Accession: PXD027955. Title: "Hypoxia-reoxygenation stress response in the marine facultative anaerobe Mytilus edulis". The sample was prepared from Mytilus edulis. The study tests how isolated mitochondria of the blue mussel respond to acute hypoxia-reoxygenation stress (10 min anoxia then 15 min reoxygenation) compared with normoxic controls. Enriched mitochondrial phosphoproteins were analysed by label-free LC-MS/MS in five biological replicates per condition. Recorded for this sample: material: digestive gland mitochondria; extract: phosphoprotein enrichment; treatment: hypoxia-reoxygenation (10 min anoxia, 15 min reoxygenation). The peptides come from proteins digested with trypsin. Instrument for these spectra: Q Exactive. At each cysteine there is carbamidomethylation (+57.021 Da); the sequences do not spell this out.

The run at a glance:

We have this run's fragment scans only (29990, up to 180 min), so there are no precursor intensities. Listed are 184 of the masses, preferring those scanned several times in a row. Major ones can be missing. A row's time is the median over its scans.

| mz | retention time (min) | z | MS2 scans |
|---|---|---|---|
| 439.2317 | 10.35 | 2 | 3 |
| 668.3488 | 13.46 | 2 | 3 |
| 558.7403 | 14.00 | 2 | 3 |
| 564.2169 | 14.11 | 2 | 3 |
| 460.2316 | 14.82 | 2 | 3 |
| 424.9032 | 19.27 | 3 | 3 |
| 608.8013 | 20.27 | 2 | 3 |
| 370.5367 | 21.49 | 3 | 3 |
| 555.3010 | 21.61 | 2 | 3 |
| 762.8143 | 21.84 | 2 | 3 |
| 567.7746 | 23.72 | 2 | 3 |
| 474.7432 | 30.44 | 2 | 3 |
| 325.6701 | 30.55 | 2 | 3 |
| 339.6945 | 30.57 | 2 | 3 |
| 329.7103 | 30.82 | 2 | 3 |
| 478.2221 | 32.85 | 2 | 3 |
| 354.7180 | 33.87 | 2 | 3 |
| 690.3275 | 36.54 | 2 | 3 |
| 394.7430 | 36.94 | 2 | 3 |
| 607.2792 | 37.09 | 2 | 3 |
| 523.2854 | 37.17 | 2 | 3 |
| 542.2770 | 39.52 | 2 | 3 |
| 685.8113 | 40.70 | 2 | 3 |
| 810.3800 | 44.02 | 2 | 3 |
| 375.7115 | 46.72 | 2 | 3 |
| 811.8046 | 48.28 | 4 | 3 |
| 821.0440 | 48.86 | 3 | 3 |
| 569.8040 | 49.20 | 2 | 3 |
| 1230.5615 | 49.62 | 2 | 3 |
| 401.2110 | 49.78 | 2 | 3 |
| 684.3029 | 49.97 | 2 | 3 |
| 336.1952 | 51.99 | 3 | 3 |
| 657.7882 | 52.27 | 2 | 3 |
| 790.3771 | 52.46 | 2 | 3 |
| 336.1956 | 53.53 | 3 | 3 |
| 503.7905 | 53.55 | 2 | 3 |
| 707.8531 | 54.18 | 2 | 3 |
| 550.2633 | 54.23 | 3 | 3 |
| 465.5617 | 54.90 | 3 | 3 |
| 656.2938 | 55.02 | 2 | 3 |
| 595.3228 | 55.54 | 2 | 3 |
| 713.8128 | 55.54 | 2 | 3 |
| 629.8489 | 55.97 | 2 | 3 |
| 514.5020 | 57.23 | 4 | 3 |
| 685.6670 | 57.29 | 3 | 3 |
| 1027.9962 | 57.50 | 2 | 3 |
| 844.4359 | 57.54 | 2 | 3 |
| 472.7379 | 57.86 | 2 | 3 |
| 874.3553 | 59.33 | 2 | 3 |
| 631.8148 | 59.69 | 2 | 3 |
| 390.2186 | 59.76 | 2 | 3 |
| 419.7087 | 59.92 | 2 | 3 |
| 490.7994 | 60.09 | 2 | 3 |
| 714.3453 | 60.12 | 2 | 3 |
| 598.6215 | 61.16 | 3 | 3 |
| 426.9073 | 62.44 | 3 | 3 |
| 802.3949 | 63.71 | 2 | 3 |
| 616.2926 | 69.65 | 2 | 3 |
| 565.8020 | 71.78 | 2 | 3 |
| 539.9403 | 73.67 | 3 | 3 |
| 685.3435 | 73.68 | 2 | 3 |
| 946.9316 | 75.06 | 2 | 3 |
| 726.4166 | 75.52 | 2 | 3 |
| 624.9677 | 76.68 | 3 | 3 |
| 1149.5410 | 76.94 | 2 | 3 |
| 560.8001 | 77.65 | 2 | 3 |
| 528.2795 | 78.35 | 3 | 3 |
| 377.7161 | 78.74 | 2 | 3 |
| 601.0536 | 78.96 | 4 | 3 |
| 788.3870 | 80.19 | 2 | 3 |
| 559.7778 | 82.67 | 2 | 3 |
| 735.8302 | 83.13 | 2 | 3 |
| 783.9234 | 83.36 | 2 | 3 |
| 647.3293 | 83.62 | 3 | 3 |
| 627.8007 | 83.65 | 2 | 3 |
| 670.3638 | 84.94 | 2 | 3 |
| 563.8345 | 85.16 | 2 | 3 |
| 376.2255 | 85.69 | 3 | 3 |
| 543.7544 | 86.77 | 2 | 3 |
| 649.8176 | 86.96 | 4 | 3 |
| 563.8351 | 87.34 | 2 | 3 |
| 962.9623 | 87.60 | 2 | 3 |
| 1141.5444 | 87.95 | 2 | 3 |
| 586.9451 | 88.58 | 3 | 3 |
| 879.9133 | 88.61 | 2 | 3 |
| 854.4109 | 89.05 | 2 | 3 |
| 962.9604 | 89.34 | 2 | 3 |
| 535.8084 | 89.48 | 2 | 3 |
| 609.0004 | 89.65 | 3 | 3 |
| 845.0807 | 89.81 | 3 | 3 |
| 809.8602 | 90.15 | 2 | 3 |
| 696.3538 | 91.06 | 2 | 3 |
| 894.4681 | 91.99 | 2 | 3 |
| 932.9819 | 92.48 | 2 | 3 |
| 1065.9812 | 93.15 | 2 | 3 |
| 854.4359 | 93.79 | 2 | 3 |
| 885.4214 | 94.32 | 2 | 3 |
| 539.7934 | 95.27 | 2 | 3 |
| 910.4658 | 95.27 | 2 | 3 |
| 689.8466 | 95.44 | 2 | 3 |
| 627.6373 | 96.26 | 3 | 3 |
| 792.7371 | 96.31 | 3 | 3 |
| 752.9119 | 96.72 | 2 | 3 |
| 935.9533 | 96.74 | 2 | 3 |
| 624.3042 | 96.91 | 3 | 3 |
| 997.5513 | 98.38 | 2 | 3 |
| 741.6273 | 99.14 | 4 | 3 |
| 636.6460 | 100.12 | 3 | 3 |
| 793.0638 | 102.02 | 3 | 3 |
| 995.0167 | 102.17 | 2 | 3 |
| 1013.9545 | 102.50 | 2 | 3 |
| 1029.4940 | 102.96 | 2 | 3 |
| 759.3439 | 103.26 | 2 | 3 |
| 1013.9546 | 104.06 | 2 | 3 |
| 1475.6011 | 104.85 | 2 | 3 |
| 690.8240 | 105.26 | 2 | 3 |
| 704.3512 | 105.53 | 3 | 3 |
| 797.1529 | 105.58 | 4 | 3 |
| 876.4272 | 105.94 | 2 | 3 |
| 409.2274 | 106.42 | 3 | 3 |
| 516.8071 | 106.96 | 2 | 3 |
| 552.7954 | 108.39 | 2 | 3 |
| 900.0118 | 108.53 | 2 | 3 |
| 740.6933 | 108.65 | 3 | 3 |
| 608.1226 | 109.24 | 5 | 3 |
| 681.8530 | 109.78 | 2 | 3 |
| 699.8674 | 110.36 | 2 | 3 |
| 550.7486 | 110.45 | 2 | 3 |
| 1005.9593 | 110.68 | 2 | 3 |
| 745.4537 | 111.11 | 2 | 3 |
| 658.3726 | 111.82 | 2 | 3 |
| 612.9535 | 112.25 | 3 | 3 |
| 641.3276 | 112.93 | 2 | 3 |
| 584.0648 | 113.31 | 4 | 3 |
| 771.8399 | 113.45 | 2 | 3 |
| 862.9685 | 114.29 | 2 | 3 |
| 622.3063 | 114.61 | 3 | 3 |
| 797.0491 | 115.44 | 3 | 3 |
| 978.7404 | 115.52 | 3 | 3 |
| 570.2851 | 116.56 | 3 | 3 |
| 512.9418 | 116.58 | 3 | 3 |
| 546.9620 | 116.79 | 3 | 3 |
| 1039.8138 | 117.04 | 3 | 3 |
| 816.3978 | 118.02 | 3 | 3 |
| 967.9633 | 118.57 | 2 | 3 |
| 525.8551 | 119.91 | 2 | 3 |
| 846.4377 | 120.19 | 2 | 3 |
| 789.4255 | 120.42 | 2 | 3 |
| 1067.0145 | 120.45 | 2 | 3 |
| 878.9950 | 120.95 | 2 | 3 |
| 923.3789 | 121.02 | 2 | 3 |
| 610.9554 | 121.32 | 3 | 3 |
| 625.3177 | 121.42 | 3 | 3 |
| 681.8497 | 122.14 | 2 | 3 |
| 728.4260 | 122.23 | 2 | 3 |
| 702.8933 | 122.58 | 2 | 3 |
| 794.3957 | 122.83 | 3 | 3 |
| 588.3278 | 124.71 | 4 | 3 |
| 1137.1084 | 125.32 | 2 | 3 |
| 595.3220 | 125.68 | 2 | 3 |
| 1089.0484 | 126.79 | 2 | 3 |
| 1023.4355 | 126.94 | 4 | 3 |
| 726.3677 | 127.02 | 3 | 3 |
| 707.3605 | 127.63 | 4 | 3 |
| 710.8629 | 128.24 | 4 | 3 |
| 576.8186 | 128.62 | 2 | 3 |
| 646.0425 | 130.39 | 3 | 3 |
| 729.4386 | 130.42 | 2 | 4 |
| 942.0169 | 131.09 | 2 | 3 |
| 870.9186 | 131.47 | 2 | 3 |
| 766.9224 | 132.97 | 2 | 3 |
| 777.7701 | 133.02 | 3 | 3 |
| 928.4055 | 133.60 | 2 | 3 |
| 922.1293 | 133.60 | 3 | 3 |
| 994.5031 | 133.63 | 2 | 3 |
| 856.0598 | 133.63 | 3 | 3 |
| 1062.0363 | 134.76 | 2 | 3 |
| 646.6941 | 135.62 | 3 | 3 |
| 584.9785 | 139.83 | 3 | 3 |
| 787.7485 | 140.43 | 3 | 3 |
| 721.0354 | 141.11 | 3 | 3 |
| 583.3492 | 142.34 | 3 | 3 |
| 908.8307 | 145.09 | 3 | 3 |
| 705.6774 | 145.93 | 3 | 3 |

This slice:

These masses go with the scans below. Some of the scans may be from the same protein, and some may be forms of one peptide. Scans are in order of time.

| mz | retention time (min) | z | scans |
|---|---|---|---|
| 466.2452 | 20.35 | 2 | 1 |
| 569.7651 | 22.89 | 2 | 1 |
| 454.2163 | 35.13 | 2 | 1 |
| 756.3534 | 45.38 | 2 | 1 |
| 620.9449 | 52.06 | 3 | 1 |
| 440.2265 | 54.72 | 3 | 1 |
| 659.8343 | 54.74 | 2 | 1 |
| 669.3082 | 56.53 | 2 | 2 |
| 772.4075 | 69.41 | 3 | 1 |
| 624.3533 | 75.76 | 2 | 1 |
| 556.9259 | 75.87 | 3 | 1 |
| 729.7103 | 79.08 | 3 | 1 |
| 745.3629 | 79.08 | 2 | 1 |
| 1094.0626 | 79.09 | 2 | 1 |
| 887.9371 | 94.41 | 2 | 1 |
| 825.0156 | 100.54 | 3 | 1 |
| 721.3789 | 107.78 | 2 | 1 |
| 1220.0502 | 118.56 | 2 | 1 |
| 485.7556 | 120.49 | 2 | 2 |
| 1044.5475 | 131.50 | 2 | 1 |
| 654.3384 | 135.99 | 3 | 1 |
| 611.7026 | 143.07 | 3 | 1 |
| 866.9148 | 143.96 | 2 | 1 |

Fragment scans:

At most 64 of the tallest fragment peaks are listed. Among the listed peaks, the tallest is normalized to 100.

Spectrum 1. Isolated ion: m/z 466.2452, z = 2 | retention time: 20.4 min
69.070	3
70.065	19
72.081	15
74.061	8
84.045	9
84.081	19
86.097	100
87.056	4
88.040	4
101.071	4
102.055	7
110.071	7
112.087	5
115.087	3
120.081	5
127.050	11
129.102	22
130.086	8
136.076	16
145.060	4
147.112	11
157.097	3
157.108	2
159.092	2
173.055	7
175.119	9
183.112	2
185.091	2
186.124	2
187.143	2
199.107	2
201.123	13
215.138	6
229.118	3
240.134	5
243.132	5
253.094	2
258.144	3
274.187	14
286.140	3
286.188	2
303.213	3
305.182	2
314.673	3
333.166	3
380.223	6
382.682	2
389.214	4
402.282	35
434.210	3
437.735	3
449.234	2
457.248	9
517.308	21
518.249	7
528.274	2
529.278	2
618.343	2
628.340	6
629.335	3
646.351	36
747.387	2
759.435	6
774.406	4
Candidate: GDIEDVRK
Probability: 99%
From: PPP1R16A (MEDL_64083, A0A8S3VCF6)
Explained peaks: 72.081 -> V immonium | 84.045 -> E-H2O immonium | 84.081 -> K-NH3 immonium | 86.097 -> L/I immonium | 88.040 -> D immonium | 102.055 -> E immonium | 112.087 -> R-NH3 immonium | 129.102 -> y1-H2O | 130.086 -> y1-NH3 | 145.060 -> a2 | 147.112 -> y1 | 173.055 -> b2 | 201.123 -> int. DI-CO | 215.138 -> int. IE-CO | 229.118 -> int. DI | 243.132 -> int. IE | 258.144 -> a3 | 286.140 -> b3 | 286.188 -> y2-NH3 | 303.213 -> y2 | 314.673 -> y5-H2O 2+ | 380.223 -> y6 2+ | 402.282 -> y3 | 437.735 -> y7 2+ | 517.308 -> y4 | 628.340 -> y5-H2O | 646.351 -> y5 | 759.435 -> y6

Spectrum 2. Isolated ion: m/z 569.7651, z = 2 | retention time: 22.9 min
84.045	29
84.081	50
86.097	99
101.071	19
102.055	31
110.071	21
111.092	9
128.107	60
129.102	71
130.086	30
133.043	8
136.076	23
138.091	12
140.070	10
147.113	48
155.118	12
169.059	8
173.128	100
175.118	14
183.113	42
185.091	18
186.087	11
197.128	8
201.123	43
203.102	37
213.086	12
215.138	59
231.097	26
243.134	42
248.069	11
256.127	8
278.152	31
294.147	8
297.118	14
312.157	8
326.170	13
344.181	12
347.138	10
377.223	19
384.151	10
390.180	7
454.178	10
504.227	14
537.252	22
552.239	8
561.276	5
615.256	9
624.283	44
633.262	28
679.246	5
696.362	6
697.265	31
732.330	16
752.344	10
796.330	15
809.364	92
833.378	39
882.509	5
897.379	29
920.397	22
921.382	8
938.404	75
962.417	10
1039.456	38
Candidate: VTEGQSCVMK
Probability: 99%
From: Flavin-containing monooxygenase (MEDL_22061, A0A8S3RID3)
Explained peaks: 84.045 -> E-H2O immonium | 84.081 -> K-NH3 immonium | 101.071 -> Q immonium | 102.055 -> E immonium | 129.102 -> y1-H2O | 130.086 -> y1-NH3 | 133.043 -> C(cam) immonium | 147.113 -> y1 | 173.128 -> a2 | 183.113 -> b2-H2O | 201.123 -> b2 | 278.152 -> y2 | 312.157 -> b3-H2O | 347.138 -> int. SCV | 377.223 -> y3 | 537.252 -> y4 | 624.283 -> y5 | 752.344 -> y6 | 809.364 -> y7 | 920.397 -> y8-H2O | 921.382 -> y8-NH3 | 938.404 -> y8 | 1039.456 -> y9

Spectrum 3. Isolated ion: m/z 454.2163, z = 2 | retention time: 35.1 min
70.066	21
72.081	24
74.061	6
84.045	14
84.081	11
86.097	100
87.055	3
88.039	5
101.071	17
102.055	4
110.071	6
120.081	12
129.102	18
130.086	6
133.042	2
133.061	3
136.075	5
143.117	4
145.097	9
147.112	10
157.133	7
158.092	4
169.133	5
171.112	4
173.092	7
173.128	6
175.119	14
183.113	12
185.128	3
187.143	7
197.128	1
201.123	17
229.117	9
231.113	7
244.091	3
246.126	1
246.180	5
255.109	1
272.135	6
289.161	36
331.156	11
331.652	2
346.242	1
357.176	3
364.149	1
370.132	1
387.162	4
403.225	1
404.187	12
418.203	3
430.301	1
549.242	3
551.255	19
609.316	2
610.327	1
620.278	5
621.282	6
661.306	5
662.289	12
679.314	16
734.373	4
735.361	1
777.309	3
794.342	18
Candidate: LDQFDNR
Probability: 99%
From: H5p (J9QWJ4)
Explained peaks: 84.045 -> Q-NH3 immonium | 86.097 -> L/I immonium | 87.055 -> N immonium | 88.039 -> D immonium | 101.071 -> Q immonium | 120.081 -> F immonium | 158.092 -> y1-NH3 | 175.119 -> y1 | 201.123 -> a2 | 229.117 -> b2 | 244.091 -> int. DQ | 272.135 -> y2-NH3 | 289.161 -> y2 | 331.156 -> y5-H2O 2+ | 357.176 -> b3 | 387.162 -> y3-NH3 | 404.187 -> y3 | 551.255 -> y4 | 661.306 -> y5-H2O | 662.289 -> y5-NH3 | 679.314 -> y5 | 777.309 -> y6-NH3 | 794.342 -> y6

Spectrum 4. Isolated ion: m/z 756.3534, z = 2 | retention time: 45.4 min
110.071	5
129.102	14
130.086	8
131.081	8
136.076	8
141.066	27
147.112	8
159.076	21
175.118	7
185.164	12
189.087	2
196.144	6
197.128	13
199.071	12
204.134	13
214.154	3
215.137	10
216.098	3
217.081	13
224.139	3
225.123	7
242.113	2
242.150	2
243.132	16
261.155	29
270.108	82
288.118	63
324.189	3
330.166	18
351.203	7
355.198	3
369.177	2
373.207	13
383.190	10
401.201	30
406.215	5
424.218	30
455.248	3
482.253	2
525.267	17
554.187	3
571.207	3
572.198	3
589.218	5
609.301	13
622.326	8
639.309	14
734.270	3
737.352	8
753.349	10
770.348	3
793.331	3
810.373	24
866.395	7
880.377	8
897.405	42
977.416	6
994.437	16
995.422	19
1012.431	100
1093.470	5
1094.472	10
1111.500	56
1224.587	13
Candidate: ASELVDSGNNTYGGK
Probability: 99%
From: Sterol carrier protein 2 (MEDL_47350, A0A8S3TTA5)
Explained peaks: 129.102 -> y1-H2O | 130.086 -> y1-NH3 | 131.081 -> a2 | 136.076 -> Y immonium | 141.066 -> b2-H2O | 147.112 -> y1 | 159.076 -> b2 | 189.087 -> int. SE-CO | 199.071 -> int. SE-H2O | 204.134 -> y2 | 215.137 -> int. EL-CO | 216.098 -> int. NT | 217.081 -> int. SE | 225.123 -> int. EL-H2O | 243.132 -> int. EL | 261.155 -> y3 | 270.108 -> b3-H2O | 288.118 -> b3 | 330.166 -> int. SEL | 373.207 -> a4 | 383.190 -> b4-H2O | 401.201 -> b4 | 424.218 -> y4 | 525.267 -> y5 | 639.309 -> y6 | 753.349 -> y7 | 810.373 -> y8 | 880.377 -> y9-NH3 | 897.405 -> y9 | 1012.431 -> y10 | 1094.472 -> y11-NH3 | 1111.500 -> y11 | 1224.587 -> y12

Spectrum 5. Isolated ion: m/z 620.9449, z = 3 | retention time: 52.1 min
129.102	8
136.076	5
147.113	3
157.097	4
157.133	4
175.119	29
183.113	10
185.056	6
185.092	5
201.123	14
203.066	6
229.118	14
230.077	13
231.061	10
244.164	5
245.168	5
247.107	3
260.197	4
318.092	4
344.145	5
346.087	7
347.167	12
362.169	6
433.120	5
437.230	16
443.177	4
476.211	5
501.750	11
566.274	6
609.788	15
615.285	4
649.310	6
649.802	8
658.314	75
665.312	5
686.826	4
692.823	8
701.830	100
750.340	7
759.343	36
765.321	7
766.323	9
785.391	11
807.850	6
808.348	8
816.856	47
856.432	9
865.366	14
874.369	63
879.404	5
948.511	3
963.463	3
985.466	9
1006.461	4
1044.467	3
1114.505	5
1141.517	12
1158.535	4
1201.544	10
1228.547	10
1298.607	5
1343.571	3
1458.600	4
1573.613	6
Candidate: no confident match

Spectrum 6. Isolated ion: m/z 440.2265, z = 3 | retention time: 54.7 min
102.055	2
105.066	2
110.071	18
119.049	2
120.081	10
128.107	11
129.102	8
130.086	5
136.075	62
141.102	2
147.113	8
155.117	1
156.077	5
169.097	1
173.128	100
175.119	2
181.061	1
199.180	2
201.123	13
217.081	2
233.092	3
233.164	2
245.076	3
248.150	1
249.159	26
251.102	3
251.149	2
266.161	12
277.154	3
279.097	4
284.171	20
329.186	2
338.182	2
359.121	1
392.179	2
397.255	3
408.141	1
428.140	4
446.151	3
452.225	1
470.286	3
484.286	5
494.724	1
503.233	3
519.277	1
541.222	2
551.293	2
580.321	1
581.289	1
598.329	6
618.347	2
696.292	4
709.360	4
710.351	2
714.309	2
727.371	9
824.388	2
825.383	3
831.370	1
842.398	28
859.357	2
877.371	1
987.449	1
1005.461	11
Candidate: SILYDENSIHK
Probability: 99%
From: Proteasome subunit alpha type (MEDL_62465, A0A8S3UYV2)
Explained peaks: 102.055 -> E immonium | 110.071 -> H immonium | 129.102 -> y1-H2O | 130.086 -> y1-NH3 | 136.075 -> Y immonium | 147.113 -> y1 | 173.128 -> a2 | 201.123 -> b2 | 217.081 -> int. DE-CO | 245.076 -> int. DE | 249.159 -> int. LY-CO | 251.102 -> int. YD-CO | 251.149 -> int. IH | 266.161 -> y2-H2O | 277.154 -> int. LY | 279.097 -> int. YD | 284.171 -> y2 | 338.182 -> int. SIH | 359.121 -> int. DEN | 392.179 -> int. LYD | 397.255 -> y3 | 408.141 -> int. YDE | 446.151 -> int. DENS | 452.225 -> int. NSIH | 484.286 -> y4 | 494.724 -> y8-NH3 2+ | 503.233 -> y8 2+ | 580.321 -> y5-H2O | 598.329 -> y5 | 709.360 -> y6-H2O | 710.351 -> y6-NH3 | 727.371 -> y6 | 824.388 -> y7-H2O | 842.398 -> y7 | 987.449 -> y8-H2O | 1005.461 -> y8

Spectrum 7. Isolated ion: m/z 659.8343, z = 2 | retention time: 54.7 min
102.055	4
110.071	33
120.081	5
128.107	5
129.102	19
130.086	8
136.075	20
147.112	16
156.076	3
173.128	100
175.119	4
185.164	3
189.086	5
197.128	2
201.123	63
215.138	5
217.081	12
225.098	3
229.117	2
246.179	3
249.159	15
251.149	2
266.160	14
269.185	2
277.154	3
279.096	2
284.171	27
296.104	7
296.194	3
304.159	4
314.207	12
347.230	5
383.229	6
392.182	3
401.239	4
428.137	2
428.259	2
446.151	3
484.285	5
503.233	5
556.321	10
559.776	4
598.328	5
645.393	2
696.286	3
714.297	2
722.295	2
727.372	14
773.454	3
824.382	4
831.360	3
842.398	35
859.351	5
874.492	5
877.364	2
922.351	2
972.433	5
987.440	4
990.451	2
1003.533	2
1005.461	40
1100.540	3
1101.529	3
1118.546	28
Same neutral mass as scan 6, at another charge and at about the same time. Recurring here: that scan's y1, y2, y4, y5, y6, y7, y8 and y8 2+.
Candidate: SILYDENSIHK
Probability: 99%
From: Proteasome subunit alpha type (MEDL_62465, A0A8S3UYV2)
Explained peaks: 102.055 -> E immonium | 110.071 -> H immonium | 129.102 -> y1-H2O | 130.086 -> y1-NH3 | 136.075 -> Y immonium | 147.112 -> y1 | 173.128 -> a2 | 201.123 -> b2 | 249.159 -> int. LY-CO | 251.149 -> int. IH | 266.160 -> y2-H2O | 277.154 -> int. LY | 279.096 -> int. YD | 284.171 -> y2 | 296.194 -> b3-H2O | 314.207 -> b3 | 392.182 -> int. LYD | 446.151 -> int. DENS | 484.285 -> y4 | 503.233 -> y8 2+ | 559.776 -> y9 2+ | 598.328 -> y5 | 727.372 -> y6 | 824.382 -> y7-H2O | 842.398 -> y7 | 1005.461 -> y8 | 1100.540 -> y9-H2O | 1118.546 -> y9

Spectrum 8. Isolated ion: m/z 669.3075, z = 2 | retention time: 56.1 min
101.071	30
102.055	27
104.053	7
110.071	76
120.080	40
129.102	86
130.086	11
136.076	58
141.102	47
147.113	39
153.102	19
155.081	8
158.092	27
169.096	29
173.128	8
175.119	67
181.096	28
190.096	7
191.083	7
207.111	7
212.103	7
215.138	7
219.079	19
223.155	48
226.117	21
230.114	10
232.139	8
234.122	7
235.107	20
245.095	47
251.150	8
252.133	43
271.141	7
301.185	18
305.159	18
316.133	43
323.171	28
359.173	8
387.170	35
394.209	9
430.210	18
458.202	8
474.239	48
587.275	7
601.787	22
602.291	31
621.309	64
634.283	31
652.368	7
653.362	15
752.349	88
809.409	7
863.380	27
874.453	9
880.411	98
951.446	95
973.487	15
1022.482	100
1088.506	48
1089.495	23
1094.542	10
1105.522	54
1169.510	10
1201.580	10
Candidate: APM[+15.9949]AAQMFGNAGR
Probability: 99%
From: Sterol carrier protein 2 (MEDL_47350, A0A8S3TTA5)
Explained peaks: 101.071 -> Q immonium | 104.053 -> M immonium | 120.080 -> F immonium | 141.102 -> a2 | 158.092 -> y1-NH3 | 169.096 -> b2 | 175.119 -> y1 | 191.083 -> int. M[+15.9949]A-CO | 219.079 -> int. M[+15.9949]A | 232.139 -> y2 | 245.095 -> int. PM[+15.9949] | 252.133 -> b3-CH4SO | 271.141 -> int. AAQ | 316.133 -> b3 | 323.171 -> b4-CH4SO | 359.173 -> a4 | 387.170 -> b4 | 394.209 -> b5-CH4SO | 430.210 -> a5 | 458.202 -> b5 | 474.239 -> y5 | 621.309 -> y6 | 752.349 -> y7 | 863.380 -> y8-NH3 | 880.411 -> y8 | 951.446 -> y9 | 1022.482 -> y10 | 1105.522 -> y11-CH4SO | 1169.510 -> y11

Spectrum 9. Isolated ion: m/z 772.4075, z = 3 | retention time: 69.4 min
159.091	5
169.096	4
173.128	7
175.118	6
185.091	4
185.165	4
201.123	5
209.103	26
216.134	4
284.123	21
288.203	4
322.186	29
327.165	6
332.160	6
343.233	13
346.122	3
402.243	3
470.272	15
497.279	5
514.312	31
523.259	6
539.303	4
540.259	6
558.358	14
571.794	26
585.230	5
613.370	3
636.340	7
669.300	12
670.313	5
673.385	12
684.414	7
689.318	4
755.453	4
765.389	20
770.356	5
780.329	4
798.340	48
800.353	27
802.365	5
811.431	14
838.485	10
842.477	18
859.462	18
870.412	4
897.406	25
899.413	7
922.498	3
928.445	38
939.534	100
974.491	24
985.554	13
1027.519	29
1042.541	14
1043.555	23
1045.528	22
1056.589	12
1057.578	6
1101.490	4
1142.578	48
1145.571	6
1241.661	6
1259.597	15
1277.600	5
Candidate: AVSHQLEYVYSVPSAAVPNRK
Probability: 99%
From: H5p (J9QWJ4)
Explained peaks: 327.165 -> int. PSAA | 470.272 -> y9 2+ | 497.279 -> y4-NH3 | 514.312 -> y4 | 523.259 -> b5 | 613.370 -> y5 | 636.340 -> b6 | 684.414 -> y6 | 755.453 -> y7 | 765.389 -> b7 | 842.477 -> y8 | 922.498 -> y9-NH3 | 928.445 -> b8 | 939.534 -> y9 | 1027.519 -> b9 | 1259.597 -> b11-H2O | 1277.600 -> b11

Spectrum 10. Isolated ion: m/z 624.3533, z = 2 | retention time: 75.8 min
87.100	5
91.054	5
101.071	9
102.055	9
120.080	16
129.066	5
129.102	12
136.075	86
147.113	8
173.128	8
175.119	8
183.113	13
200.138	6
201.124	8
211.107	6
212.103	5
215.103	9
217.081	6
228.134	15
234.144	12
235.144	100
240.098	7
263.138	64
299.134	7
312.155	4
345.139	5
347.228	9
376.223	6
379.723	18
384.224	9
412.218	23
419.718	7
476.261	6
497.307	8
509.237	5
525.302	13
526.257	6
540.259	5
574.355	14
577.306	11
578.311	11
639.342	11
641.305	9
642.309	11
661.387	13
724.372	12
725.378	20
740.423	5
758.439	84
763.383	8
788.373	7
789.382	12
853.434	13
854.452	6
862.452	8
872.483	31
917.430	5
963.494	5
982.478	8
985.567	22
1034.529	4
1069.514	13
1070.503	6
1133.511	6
Candidate: YVINPSGGLISK
Probability: 99%
From: Sterol carrier protein 2 (MEDL_47350, A0A8S3TTA5)
Explained peaks: 129.102 -> y1-H2O | 136.075 -> Y immonium | 147.113 -> y1 | 173.128 -> int. IS-CO | 183.113 -> int. IS-H2O | 200.138 -> int. IN-CO | 201.124 -> int. IS | 212.103 -> int. NP | 228.134 -> int. IN | 234.144 -> y2 | 235.144 -> a2 | 263.138 -> b2 | 299.134 -> int. NPS | 347.228 -> y3 | 376.223 -> b3 | 379.723 -> y8 2+ | 412.218 -> int. INPS | 525.302 -> int. PSGGLI | 574.355 -> y6 | 661.387 -> y7 | 740.423 -> y8-H2O | 758.439 -> y8 | 872.483 -> y9 | 985.567 -> y10

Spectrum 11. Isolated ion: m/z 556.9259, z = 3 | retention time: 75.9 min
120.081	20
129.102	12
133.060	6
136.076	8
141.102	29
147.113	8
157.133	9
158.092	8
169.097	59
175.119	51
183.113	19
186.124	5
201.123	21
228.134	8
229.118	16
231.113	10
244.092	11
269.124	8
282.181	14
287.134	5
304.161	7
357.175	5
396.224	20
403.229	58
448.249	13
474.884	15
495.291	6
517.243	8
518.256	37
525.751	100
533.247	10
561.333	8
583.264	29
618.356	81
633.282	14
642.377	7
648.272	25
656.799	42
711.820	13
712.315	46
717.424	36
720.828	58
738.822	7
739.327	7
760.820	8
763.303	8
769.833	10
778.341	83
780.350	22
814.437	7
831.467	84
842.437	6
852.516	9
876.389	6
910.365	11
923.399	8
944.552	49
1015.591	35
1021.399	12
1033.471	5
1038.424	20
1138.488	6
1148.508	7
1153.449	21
Relative to scan 3, the neutral mass is about 761.34 Da heavier. Shared peaks include scan 3's b2, b3 and y1.
Candidate: LDQFDNRFDDVER
Probability: 99%
From: H5p (J9QWJ4)
Explained peaks: 120.081 -> F immonium | 158.092 -> y1-NH3 | 175.119 -> y1 | 201.123 -> a2 | 229.118 -> b2 | 244.092 -> int. DQ | 287.134 -> y2-NH3 | 304.161 -> y2 | 357.175 -> b3 | 403.229 -> y3 | 518.256 -> y4 | 525.751 -> y8 2+ | 533.247 -> int. FDNR | 583.264 -> y9 2+ | 633.282 -> y5 | 656.799 -> y10 2+ | 711.820 -> y11-H2O 2+ | 712.315 -> y11-NH3 2+ | 720.828 -> y11 2+ | 738.822 -> b12-H2O 2+ | 739.327 -> b12-H2O 2+ isotope | 769.833 -> y12-NH3 2+ | 778.341 -> y12 2+ | 780.350 -> y6 | 1033.471 -> y8-NH3

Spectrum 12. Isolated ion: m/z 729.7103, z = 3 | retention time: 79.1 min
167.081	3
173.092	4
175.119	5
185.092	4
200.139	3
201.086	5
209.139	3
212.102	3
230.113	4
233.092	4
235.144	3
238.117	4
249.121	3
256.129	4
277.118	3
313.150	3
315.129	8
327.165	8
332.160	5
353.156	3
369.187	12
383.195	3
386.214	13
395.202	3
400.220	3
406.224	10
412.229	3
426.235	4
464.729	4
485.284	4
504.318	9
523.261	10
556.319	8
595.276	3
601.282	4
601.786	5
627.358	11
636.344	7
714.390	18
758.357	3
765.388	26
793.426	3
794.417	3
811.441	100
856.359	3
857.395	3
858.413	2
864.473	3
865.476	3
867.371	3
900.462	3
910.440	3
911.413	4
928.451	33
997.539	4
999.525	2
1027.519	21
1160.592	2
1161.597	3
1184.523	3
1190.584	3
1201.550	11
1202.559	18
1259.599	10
Compared with scan 9, this peptide measures about 128.09 Da lighter. The peaks in common include that scan's b5, b6, b7, b8 and b9. Moved by the same mass: that scan's y4 to 386.214 (y3 here), y5 to 485.284 (y4 here), y6 to 556.319 (y5 here), y7 to 627.358 (y6 here), y8 to 714.390 (y7 here).
Candidate: AVSHQLEYVYSVPSAAVPNR
Probability: 99%
From: H5p (J9QWJ4)
Explained peaks: 167.081 -> int. PS-H2O | 175.119 -> y1 | 185.092 -> int. PS | 212.102 -> int. PN | 230.113 -> int. SAA | 238.117 -> int. PSA-H2O | 256.129 -> int. PSA | 327.165 -> int. PSAA | 353.156 -> int. SHQ | 369.187 -> y3-NH3 | 383.195 -> b7 2+ | 386.214 -> y3 | 395.202 -> b4 | 406.224 -> y8 2+ | 426.235 -> int. PSAAV | 464.729 -> b8 2+ | 485.284 -> y4 | 523.261 -> b5 | 556.319 -> y5 | 627.358 -> y6 | 636.344 -> b6 | 714.390 -> y7 | 765.388 -> b7 | 793.426 -> y8-H2O | 794.417 -> y8-NH3 | 811.441 -> y8 | 900.462 -> a8 | 910.440 -> b8-H2O | 928.451 -> b8 | 997.539 -> y10 | 999.525 -> a9 | 1027.519 -> b9 | 1190.584 -> b10 | 1259.599 -> b11-H2O

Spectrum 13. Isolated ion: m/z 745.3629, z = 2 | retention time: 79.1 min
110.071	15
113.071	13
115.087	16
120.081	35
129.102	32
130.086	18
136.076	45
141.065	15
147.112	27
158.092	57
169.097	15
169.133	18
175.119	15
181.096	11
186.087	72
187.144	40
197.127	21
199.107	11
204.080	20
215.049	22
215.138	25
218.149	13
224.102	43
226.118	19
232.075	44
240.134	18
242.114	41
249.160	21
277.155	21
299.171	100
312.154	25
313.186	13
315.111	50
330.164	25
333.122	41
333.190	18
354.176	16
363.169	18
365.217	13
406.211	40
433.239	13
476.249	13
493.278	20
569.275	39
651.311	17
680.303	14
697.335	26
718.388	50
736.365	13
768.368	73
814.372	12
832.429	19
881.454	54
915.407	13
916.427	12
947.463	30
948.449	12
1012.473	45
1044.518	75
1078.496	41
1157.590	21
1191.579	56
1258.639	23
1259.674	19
Candidate: ITDFPTYSMTNAK picked at isotope +1
Probability: 90%
From: ABCA5 (MEDL_57467, A0A8S3UP62)
Explained peaks: 120.081 -> F immonium | 129.102 -> y1-H2O | 130.086 -> y1-NH3 | 136.076 -> Y immonium | 147.112 -> y1 | 187.144 -> a2 | 197.127 -> b2-H2O | 215.138 -> b2 | 218.149 -> y2 | 312.154 -> b3-H2O | 330.164 -> b3 | 433.239 -> y4 | 651.311 -> y6 | 814.372 -> y7 | 1012.473 -> y9

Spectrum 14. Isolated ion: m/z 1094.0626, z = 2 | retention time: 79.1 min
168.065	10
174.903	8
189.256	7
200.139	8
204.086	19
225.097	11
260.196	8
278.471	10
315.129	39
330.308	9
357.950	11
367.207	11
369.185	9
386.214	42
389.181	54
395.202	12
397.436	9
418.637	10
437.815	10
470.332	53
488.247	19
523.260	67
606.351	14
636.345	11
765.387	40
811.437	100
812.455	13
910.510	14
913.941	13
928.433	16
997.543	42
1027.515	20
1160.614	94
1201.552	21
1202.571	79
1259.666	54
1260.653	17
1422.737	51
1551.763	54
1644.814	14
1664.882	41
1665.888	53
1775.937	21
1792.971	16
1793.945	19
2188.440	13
The same neutral mass as scan 12, at another charge and at about the same time. Shared peaks include scan 12's b4, b5, b6, b7, b9, y3, y8 and y10.
Candidate: AVSHQLEYVYSVPSAAVPNR
Probability: 99%
From: H5p (J9QWJ4)
Explained peaks: 225.097 -> int. SH | 367.207 -> a4 | 369.185 -> y3-NH3 | 386.214 -> y3 | 395.202 -> b4 | 523.260 -> b5 | 636.345 -> b6 | 765.387 -> b7 | 811.437 -> y8 | 910.510 -> y9 | 997.543 -> y10 | 1027.515 -> b9 | 1160.614 -> y11 | 1259.666 -> y12 | 1422.737 -> y13 | 1551.763 -> y14 | 1664.882 -> y15 | 1665.888 -> y15 isotope

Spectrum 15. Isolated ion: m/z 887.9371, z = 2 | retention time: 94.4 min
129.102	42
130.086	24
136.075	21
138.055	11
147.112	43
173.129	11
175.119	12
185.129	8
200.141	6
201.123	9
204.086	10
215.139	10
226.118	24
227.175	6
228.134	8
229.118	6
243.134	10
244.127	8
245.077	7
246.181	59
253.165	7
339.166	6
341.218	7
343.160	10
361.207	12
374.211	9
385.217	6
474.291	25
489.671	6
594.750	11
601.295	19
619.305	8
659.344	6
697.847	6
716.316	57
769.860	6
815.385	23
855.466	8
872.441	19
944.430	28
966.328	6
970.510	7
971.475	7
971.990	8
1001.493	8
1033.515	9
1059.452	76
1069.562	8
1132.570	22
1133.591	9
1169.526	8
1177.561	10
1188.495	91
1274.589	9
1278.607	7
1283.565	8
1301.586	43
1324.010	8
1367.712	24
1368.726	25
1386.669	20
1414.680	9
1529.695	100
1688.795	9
Candidate: IRDTDDVEDEILDVK
Probability: 99%
From: SLC2A13 (MEDL_59128, A0A8S3UME0)
Explained peaks: 129.102 -> y1-H2O | 130.086 -> y1-NH3 | 147.112 -> y1 | 201.123 -> int. VE-CO | 215.139 -> int. EI-CO | 227.175 -> int. IL | 229.118 -> int. VE | 243.134 -> int. EI | 245.077 -> int. ED | 246.181 -> y2 | 253.165 -> b2-NH3 | 361.207 -> y3 | 385.217 -> b3 | 474.291 -> y4 | 594.750 -> b10 2+ | 601.295 -> b5 | 716.316 -> b6 | 815.385 -> b7 | 944.430 -> b8 | 1059.452 -> b9 | 1188.495 -> b10 | 1283.565 -> b11-H2O | 1301.586 -> b11 | 1386.669 -> a12 | 1414.680 -> b12 | 1529.695 -> b13

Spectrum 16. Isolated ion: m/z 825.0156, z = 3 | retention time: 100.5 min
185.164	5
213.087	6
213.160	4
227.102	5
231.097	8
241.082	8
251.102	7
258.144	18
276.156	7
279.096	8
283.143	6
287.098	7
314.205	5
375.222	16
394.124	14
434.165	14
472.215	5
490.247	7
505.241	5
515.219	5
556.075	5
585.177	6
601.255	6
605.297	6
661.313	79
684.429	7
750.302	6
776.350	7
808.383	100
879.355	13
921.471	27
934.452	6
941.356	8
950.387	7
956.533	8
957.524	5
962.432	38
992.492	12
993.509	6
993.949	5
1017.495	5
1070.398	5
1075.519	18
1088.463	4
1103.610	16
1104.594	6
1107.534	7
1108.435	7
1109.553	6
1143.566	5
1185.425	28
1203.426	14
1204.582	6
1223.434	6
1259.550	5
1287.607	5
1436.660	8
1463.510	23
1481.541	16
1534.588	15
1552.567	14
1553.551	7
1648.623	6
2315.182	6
Candidate: EEDNDERAEDYDALFGNDVEK
Probability: 90%
From: ABCA5 (MEDL_57467, A0A8S3UP62)
Explained peaks: 231.097 -> a2 | 241.082 -> b2-H2O | 251.102 -> int. DY-CO | 258.144 -> y2-H2O | 276.156 -> y2 | 279.096 -> int. DY | 287.098 -> int. GND | 375.222 -> y3 | 394.124 -> int. DYD | 434.165 -> int. FGND | 472.215 -> int. DERA | 490.247 -> y4 | 515.219 -> int. NDER | 585.177 -> b5-H2O | 661.313 -> y6 | 808.383 -> y7 | 921.471 -> y8 | 941.356 -> b8-H2O | 992.492 -> y9 | 1070.398 -> b9-H2O | 1107.534 -> y10 | 1185.425 -> b10-H2O | 1203.426 -> b10 | 1463.510 -> b12-H2O | 1481.541 -> b12 | 1552.567 -> b13 | 1648.623 -> b14-NH3
Probably mixed in: LVTMQIWDTAGQER, 2+, precursor 824.41. Ions: 213.160 -> b2 | 314.205 -> b3 | 776.350 -> y7 | 962.432 -> y8 | 1075.519 -> y9

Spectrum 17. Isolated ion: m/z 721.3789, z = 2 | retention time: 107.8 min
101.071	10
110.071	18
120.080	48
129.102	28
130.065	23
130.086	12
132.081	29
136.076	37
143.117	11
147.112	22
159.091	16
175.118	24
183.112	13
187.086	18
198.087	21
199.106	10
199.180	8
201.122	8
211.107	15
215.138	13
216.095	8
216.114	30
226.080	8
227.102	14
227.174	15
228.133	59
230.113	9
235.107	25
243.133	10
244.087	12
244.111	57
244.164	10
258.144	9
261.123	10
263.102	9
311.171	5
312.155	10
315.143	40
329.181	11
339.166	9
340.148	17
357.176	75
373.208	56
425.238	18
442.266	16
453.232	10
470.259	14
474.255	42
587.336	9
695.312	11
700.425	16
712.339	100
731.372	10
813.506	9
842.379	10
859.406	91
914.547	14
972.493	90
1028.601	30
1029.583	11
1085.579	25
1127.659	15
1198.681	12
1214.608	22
Candidate: LNEILFPYYNR
Probability: 99%
From: Phosphoinositide phospholipase C (MEDL_20668, A0A8S3RDX7)
Explained peaks: 120.080 -> F immonium | 136.076 -> Y immonium | 175.118 -> y1 | 199.180 -> int. IL-CO | 211.107 -> b2-NH3 | 215.138 -> int. EI-CO | 227.174 -> int. IL | 228.133 -> b2 | 243.133 -> int. EI | 261.123 -> int. PY | 329.181 -> a3 | 339.166 -> b3-H2O | 340.148 -> b3-NH3 | 357.176 -> b3 | 442.266 -> a4 | 453.232 -> b4-NH3 | 470.259 -> b4 | 695.312 -> y5-NH3 | 712.339 -> y5 | 842.379 -> y6-NH3 | 859.406 -> y6 | 972.493 -> y7 | 1085.579 -> y8 | 1214.608 -> y9

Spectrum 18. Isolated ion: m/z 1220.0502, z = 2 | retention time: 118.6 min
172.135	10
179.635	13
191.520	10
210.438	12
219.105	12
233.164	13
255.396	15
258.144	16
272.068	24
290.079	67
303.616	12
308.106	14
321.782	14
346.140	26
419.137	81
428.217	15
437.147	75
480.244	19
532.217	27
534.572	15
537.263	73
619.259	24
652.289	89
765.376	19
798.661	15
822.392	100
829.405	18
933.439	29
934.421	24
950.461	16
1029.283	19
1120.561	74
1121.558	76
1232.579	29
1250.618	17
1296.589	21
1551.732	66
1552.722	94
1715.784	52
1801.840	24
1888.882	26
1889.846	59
Candidate: not identified
A peptide near this m/z would explain some peaks: ECFLSSYSTNEGLQGLDGGFEK, 2+, precursor 1219.54. Ions: 290.079 -> b2 | 437.147 -> b3 | 480.244 -> y4 | 537.263 -> y5 | 652.289 -> y6 | 765.376 -> y7 | 950.461 -> y9 | 1120.561 -> y11 | 1551.732 -> y15

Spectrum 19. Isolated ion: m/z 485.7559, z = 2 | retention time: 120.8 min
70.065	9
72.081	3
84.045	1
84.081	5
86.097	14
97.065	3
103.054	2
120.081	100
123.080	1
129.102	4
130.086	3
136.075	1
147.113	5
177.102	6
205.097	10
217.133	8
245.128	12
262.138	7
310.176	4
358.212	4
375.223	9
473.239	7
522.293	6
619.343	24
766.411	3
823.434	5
Candidate: FGFPFLDK
Probability: 99%
From: Flavin-containing monooxygenase (MEDL_22061, A0A8S3RID3)
Explained peaks: 70.065 -> P immonium | 84.081 -> K-NH3 immonium | 86.097 -> L/I immonium | 120.081 -> F immonium | 129.102 -> y1-H2O | 130.086 -> y1-NH3 | 147.113 -> y1 | 177.102 -> a2 | 205.097 -> b2 | 217.133 -> int. FP-CO | 245.128 -> int. FP | 262.138 -> y2 | 310.176 -> y5 2+ | 358.212 -> int. PFL | 375.223 -> y3 | 473.239 -> int. PFLD | 522.293 -> y4 | 619.343 -> y5 | 766.411 -> y6 | 823.434 -> y7

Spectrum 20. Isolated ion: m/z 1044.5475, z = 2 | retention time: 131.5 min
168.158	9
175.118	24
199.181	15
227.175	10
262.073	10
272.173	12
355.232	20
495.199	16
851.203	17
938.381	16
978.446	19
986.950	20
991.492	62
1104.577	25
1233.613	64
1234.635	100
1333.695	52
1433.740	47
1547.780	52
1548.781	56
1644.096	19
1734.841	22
Candidate: LIQWNTVEINFGQLEQR
Probability: 99%
From: H5p (J9QWJ4)
Explained peaks: 175.118 -> y1 | 199.181 -> a2 | 227.175 -> b2 | 355.232 -> b3 | 991.492 -> y8 | 1104.577 -> y9 | 1233.613 -> y10 | 1433.740 -> y12 | 1547.780 -> y13 | 1548.781 -> y13 isotope

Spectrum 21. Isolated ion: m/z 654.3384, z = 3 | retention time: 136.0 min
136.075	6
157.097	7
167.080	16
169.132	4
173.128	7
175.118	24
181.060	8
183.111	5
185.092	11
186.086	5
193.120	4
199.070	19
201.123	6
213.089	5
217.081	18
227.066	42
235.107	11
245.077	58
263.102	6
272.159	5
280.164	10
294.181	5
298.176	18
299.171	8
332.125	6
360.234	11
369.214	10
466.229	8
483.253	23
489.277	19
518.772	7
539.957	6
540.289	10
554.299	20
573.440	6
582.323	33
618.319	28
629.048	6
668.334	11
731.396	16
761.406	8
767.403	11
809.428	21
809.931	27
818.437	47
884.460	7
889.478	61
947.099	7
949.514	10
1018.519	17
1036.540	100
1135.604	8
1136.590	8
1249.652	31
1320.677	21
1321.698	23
Candidate: EDVPSLANVFASLEEGKR
Probability: 99%
From: ABCA5 (MEDL_57467, A0A8S3UP62)
Explained peaks: 157.097 -> int. PS-CO | 167.080 -> int. PS-H2O | 173.128 -> int. SL-CO | 175.118 -> y1 | 183.111 -> int. SL-H2O | 185.092 -> int. PS | 186.086 -> int. AN | 201.123 -> int. SL | 217.081 -> a2 | 227.066 -> b2-H2O | 245.077 -> b2 | 272.159 -> int. SLA | 280.164 -> int. PSL-H2O | 298.176 -> int. PSL | 299.171 -> int. LAN | 360.234 -> y3 | 369.214 -> int. PSLA | 483.253 -> int. PSLAN | 489.277 -> y4 | 518.772 -> y9 2+ | 539.957 -> y15 3+ | 540.289 -> y15 3+ isotope | 582.323 -> int. PSLANV | 618.319 -> y5 | 731.396 -> y6 | 809.428 -> y15 2+ | 809.931 -> y15 2+ isotope | 818.437 -> y7 | 889.478 -> y8 | 1018.519 -> y9-H2O | 1036.540 -> y9 | 1135.604 -> y10 | 1249.652 -> y11 | 1320.677 -> y12

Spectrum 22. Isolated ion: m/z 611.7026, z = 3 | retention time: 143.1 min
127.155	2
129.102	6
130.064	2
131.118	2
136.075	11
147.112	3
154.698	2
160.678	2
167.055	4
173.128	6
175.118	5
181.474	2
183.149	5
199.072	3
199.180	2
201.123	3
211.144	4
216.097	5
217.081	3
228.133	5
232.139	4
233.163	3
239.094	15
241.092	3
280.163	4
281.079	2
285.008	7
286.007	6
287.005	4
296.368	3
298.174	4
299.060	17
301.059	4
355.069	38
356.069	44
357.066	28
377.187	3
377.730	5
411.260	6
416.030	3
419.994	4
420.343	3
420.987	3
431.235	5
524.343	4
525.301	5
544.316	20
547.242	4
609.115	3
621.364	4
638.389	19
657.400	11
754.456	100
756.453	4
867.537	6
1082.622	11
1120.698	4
Candidate: INPSLLISQLPLLQQR
Probability: 99%
From: Nitric oxide synthase 1 (MEDL_64768, A0A8S3VI22)
Explained peaks: 173.128 -> int. SL-CO | 175.118 -> y1 | 183.149 -> int. LP-CO | 201.123 -> int. SL | 211.144 -> int. LP | 216.097 -> int. SQ | 228.133 -> b2 | 280.163 -> int. PSL-H2O | 298.174 -> int. PSL | 377.730 -> y6 2+ | 411.260 -> int. PSLL | 431.235 -> y3 | 524.343 -> int. PSLLI | 525.301 -> b5 | 544.316 -> y4 | 621.364 -> b6-NH3 | 638.389 -> b6 | 657.400 -> y5 | 754.456 -> y6 | 867.537 -> y7 | 1082.622 -> y9

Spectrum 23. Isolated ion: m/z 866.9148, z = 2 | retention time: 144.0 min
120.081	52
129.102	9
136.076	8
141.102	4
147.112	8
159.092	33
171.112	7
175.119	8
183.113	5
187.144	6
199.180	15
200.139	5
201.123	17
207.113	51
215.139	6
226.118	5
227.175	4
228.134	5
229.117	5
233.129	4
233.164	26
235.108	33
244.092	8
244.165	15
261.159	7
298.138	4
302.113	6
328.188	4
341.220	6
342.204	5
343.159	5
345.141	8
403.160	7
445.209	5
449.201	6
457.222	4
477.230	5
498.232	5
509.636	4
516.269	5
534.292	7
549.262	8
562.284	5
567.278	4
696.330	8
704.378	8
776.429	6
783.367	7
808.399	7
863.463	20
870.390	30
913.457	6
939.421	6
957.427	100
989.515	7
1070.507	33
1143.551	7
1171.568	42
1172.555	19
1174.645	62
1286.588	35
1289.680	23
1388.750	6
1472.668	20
Candidate: FLWDTISSSFSGTER
Probability: 99%
From: ABCA5 (MEDL_57467, A0A8S3UP62)
Explained peaks: 120.081 -> F immonium | 159.092 -> W immonium | 175.119 -> y1 | 183.113 -> int. IS-H2O | 187.144 -> int. TI-CO | 201.123 -> int. IS | 207.113 -> int. SF-CO | 215.139 -> int. TI | 233.164 -> a2 | 235.108 -> int. SF | 261.159 -> b2 | 302.113 -> int. WD | 403.160 -> int. WDT | 445.209 -> y4-NH3 | 549.262 -> y5 | 696.330 -> y6 | 783.367 -> y7 | 870.390 -> y8 | 939.421 -> y9-H2O | 957.427 -> y9 | 1070.507 -> y10 | 1171.568 -> y11 | 1286.588 -> y12 | 1472.668 -> y13

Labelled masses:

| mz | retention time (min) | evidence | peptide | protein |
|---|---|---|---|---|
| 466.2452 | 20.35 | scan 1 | GDIEDVRK | PPP1R16A (A0A8S3VCF6) |
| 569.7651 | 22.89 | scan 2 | VTEGQSCVMK | Flavin-containing monooxygenase (A0A8S3RID3) |
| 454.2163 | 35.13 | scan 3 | LDQFDNR | H5p (J9QWJ4) |
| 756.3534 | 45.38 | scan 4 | ASELVDSGNNTYGGK | Sterol carrier protein 2 (A0A8S3TTA5) |
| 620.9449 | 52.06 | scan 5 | unassigned | - |
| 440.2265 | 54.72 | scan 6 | SILYDENSIHK | Proteasome subunit alpha type (A0A8S3UYV2) |
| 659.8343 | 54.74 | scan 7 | SILYDENSIHK | Proteasome subunit alpha type (A0A8S3UYV2) |
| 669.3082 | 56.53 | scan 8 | APM[+15.9949]AAQMFGNAGR | Sterol carrier protein 2 (A0A8S3TTA5) |
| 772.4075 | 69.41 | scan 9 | AVSHQLEYVYSVPSAAVPNRK | H5p (J9QWJ4) |
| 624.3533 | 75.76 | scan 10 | YVINPSGGLISK | Sterol carrier protein 2 (A0A8S3TTA5) |
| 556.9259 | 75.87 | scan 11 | LDQFDNRFDDVER | H5p (J9QWJ4) |
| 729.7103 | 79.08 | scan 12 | AVSHQLEYVYSVPSAAVPNR | H5p (J9QWJ4) |
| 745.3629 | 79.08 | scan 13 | ITDFPTYSMTNAK picked at isotope +1 | ABCA5 (A0A8S3UP62) |
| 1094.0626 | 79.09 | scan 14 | AVSHQLEYVYSVPSAAVPNR | H5p (J9QWJ4) |
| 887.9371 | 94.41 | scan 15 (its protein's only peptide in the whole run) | IRDTDDVEDEILDVK | SLC2A13 (A0A8S3UME0) (rests on one peptide) |
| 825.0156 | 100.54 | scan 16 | EEDNDERAEDYDALFGNDVEK | ABCA5 (A0A8S3UP62) |
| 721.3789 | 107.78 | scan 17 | LNEILFPYYNR | Phosphoinositide phospholipase C (A0A8S3RDX7) |
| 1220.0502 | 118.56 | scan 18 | unassigned | - |
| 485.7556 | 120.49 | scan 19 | FGFPFLDK | Flavin-containing monooxygenase (A0A8S3RID3) |
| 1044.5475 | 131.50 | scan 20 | LIQWNTVEINFGQLEQR | H5p (J9QWJ4) |
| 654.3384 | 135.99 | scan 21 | EDVPSLANVFASLEEGKR | ABCA5 (A0A8S3UP62) |
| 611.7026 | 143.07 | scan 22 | INPSLLISQLPLLQQR | Nitric oxide synthase 1 (A0A8S3VI22) |
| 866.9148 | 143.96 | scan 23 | FLWDTISSSFSGTER | ABCA5 (A0A8S3UP62) |

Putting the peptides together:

- Scans 2 and 19: 2 peptides of Flavin-containing monooxygenase (MEDL_22061, A0A8S3RID3). These scans cover residues 45-54 and 331-338 of its 535 residues.
- Scans 3, 9, 11, 12, 14 and 20: 5 peptides of H5p (J9QWJ4). These scans cover residues 17-46 and 49-69 of its 357 residues.
- Scans 4, 8 and 10: 3 peptides of Sterol carrier protein 2 (MEDL_47350, A0A8S3TTA5). These scans cover residues 155-167 and 326-352 of its 540 residues.
- Scans 13, 16, 21 and 23: 4 peptides of ABCA5 (MEDL_57467, A0A8S3UP62). These scans cover residues 68-80, 454-474, 1464-1478 and 1573-1590 of its 1639 residues.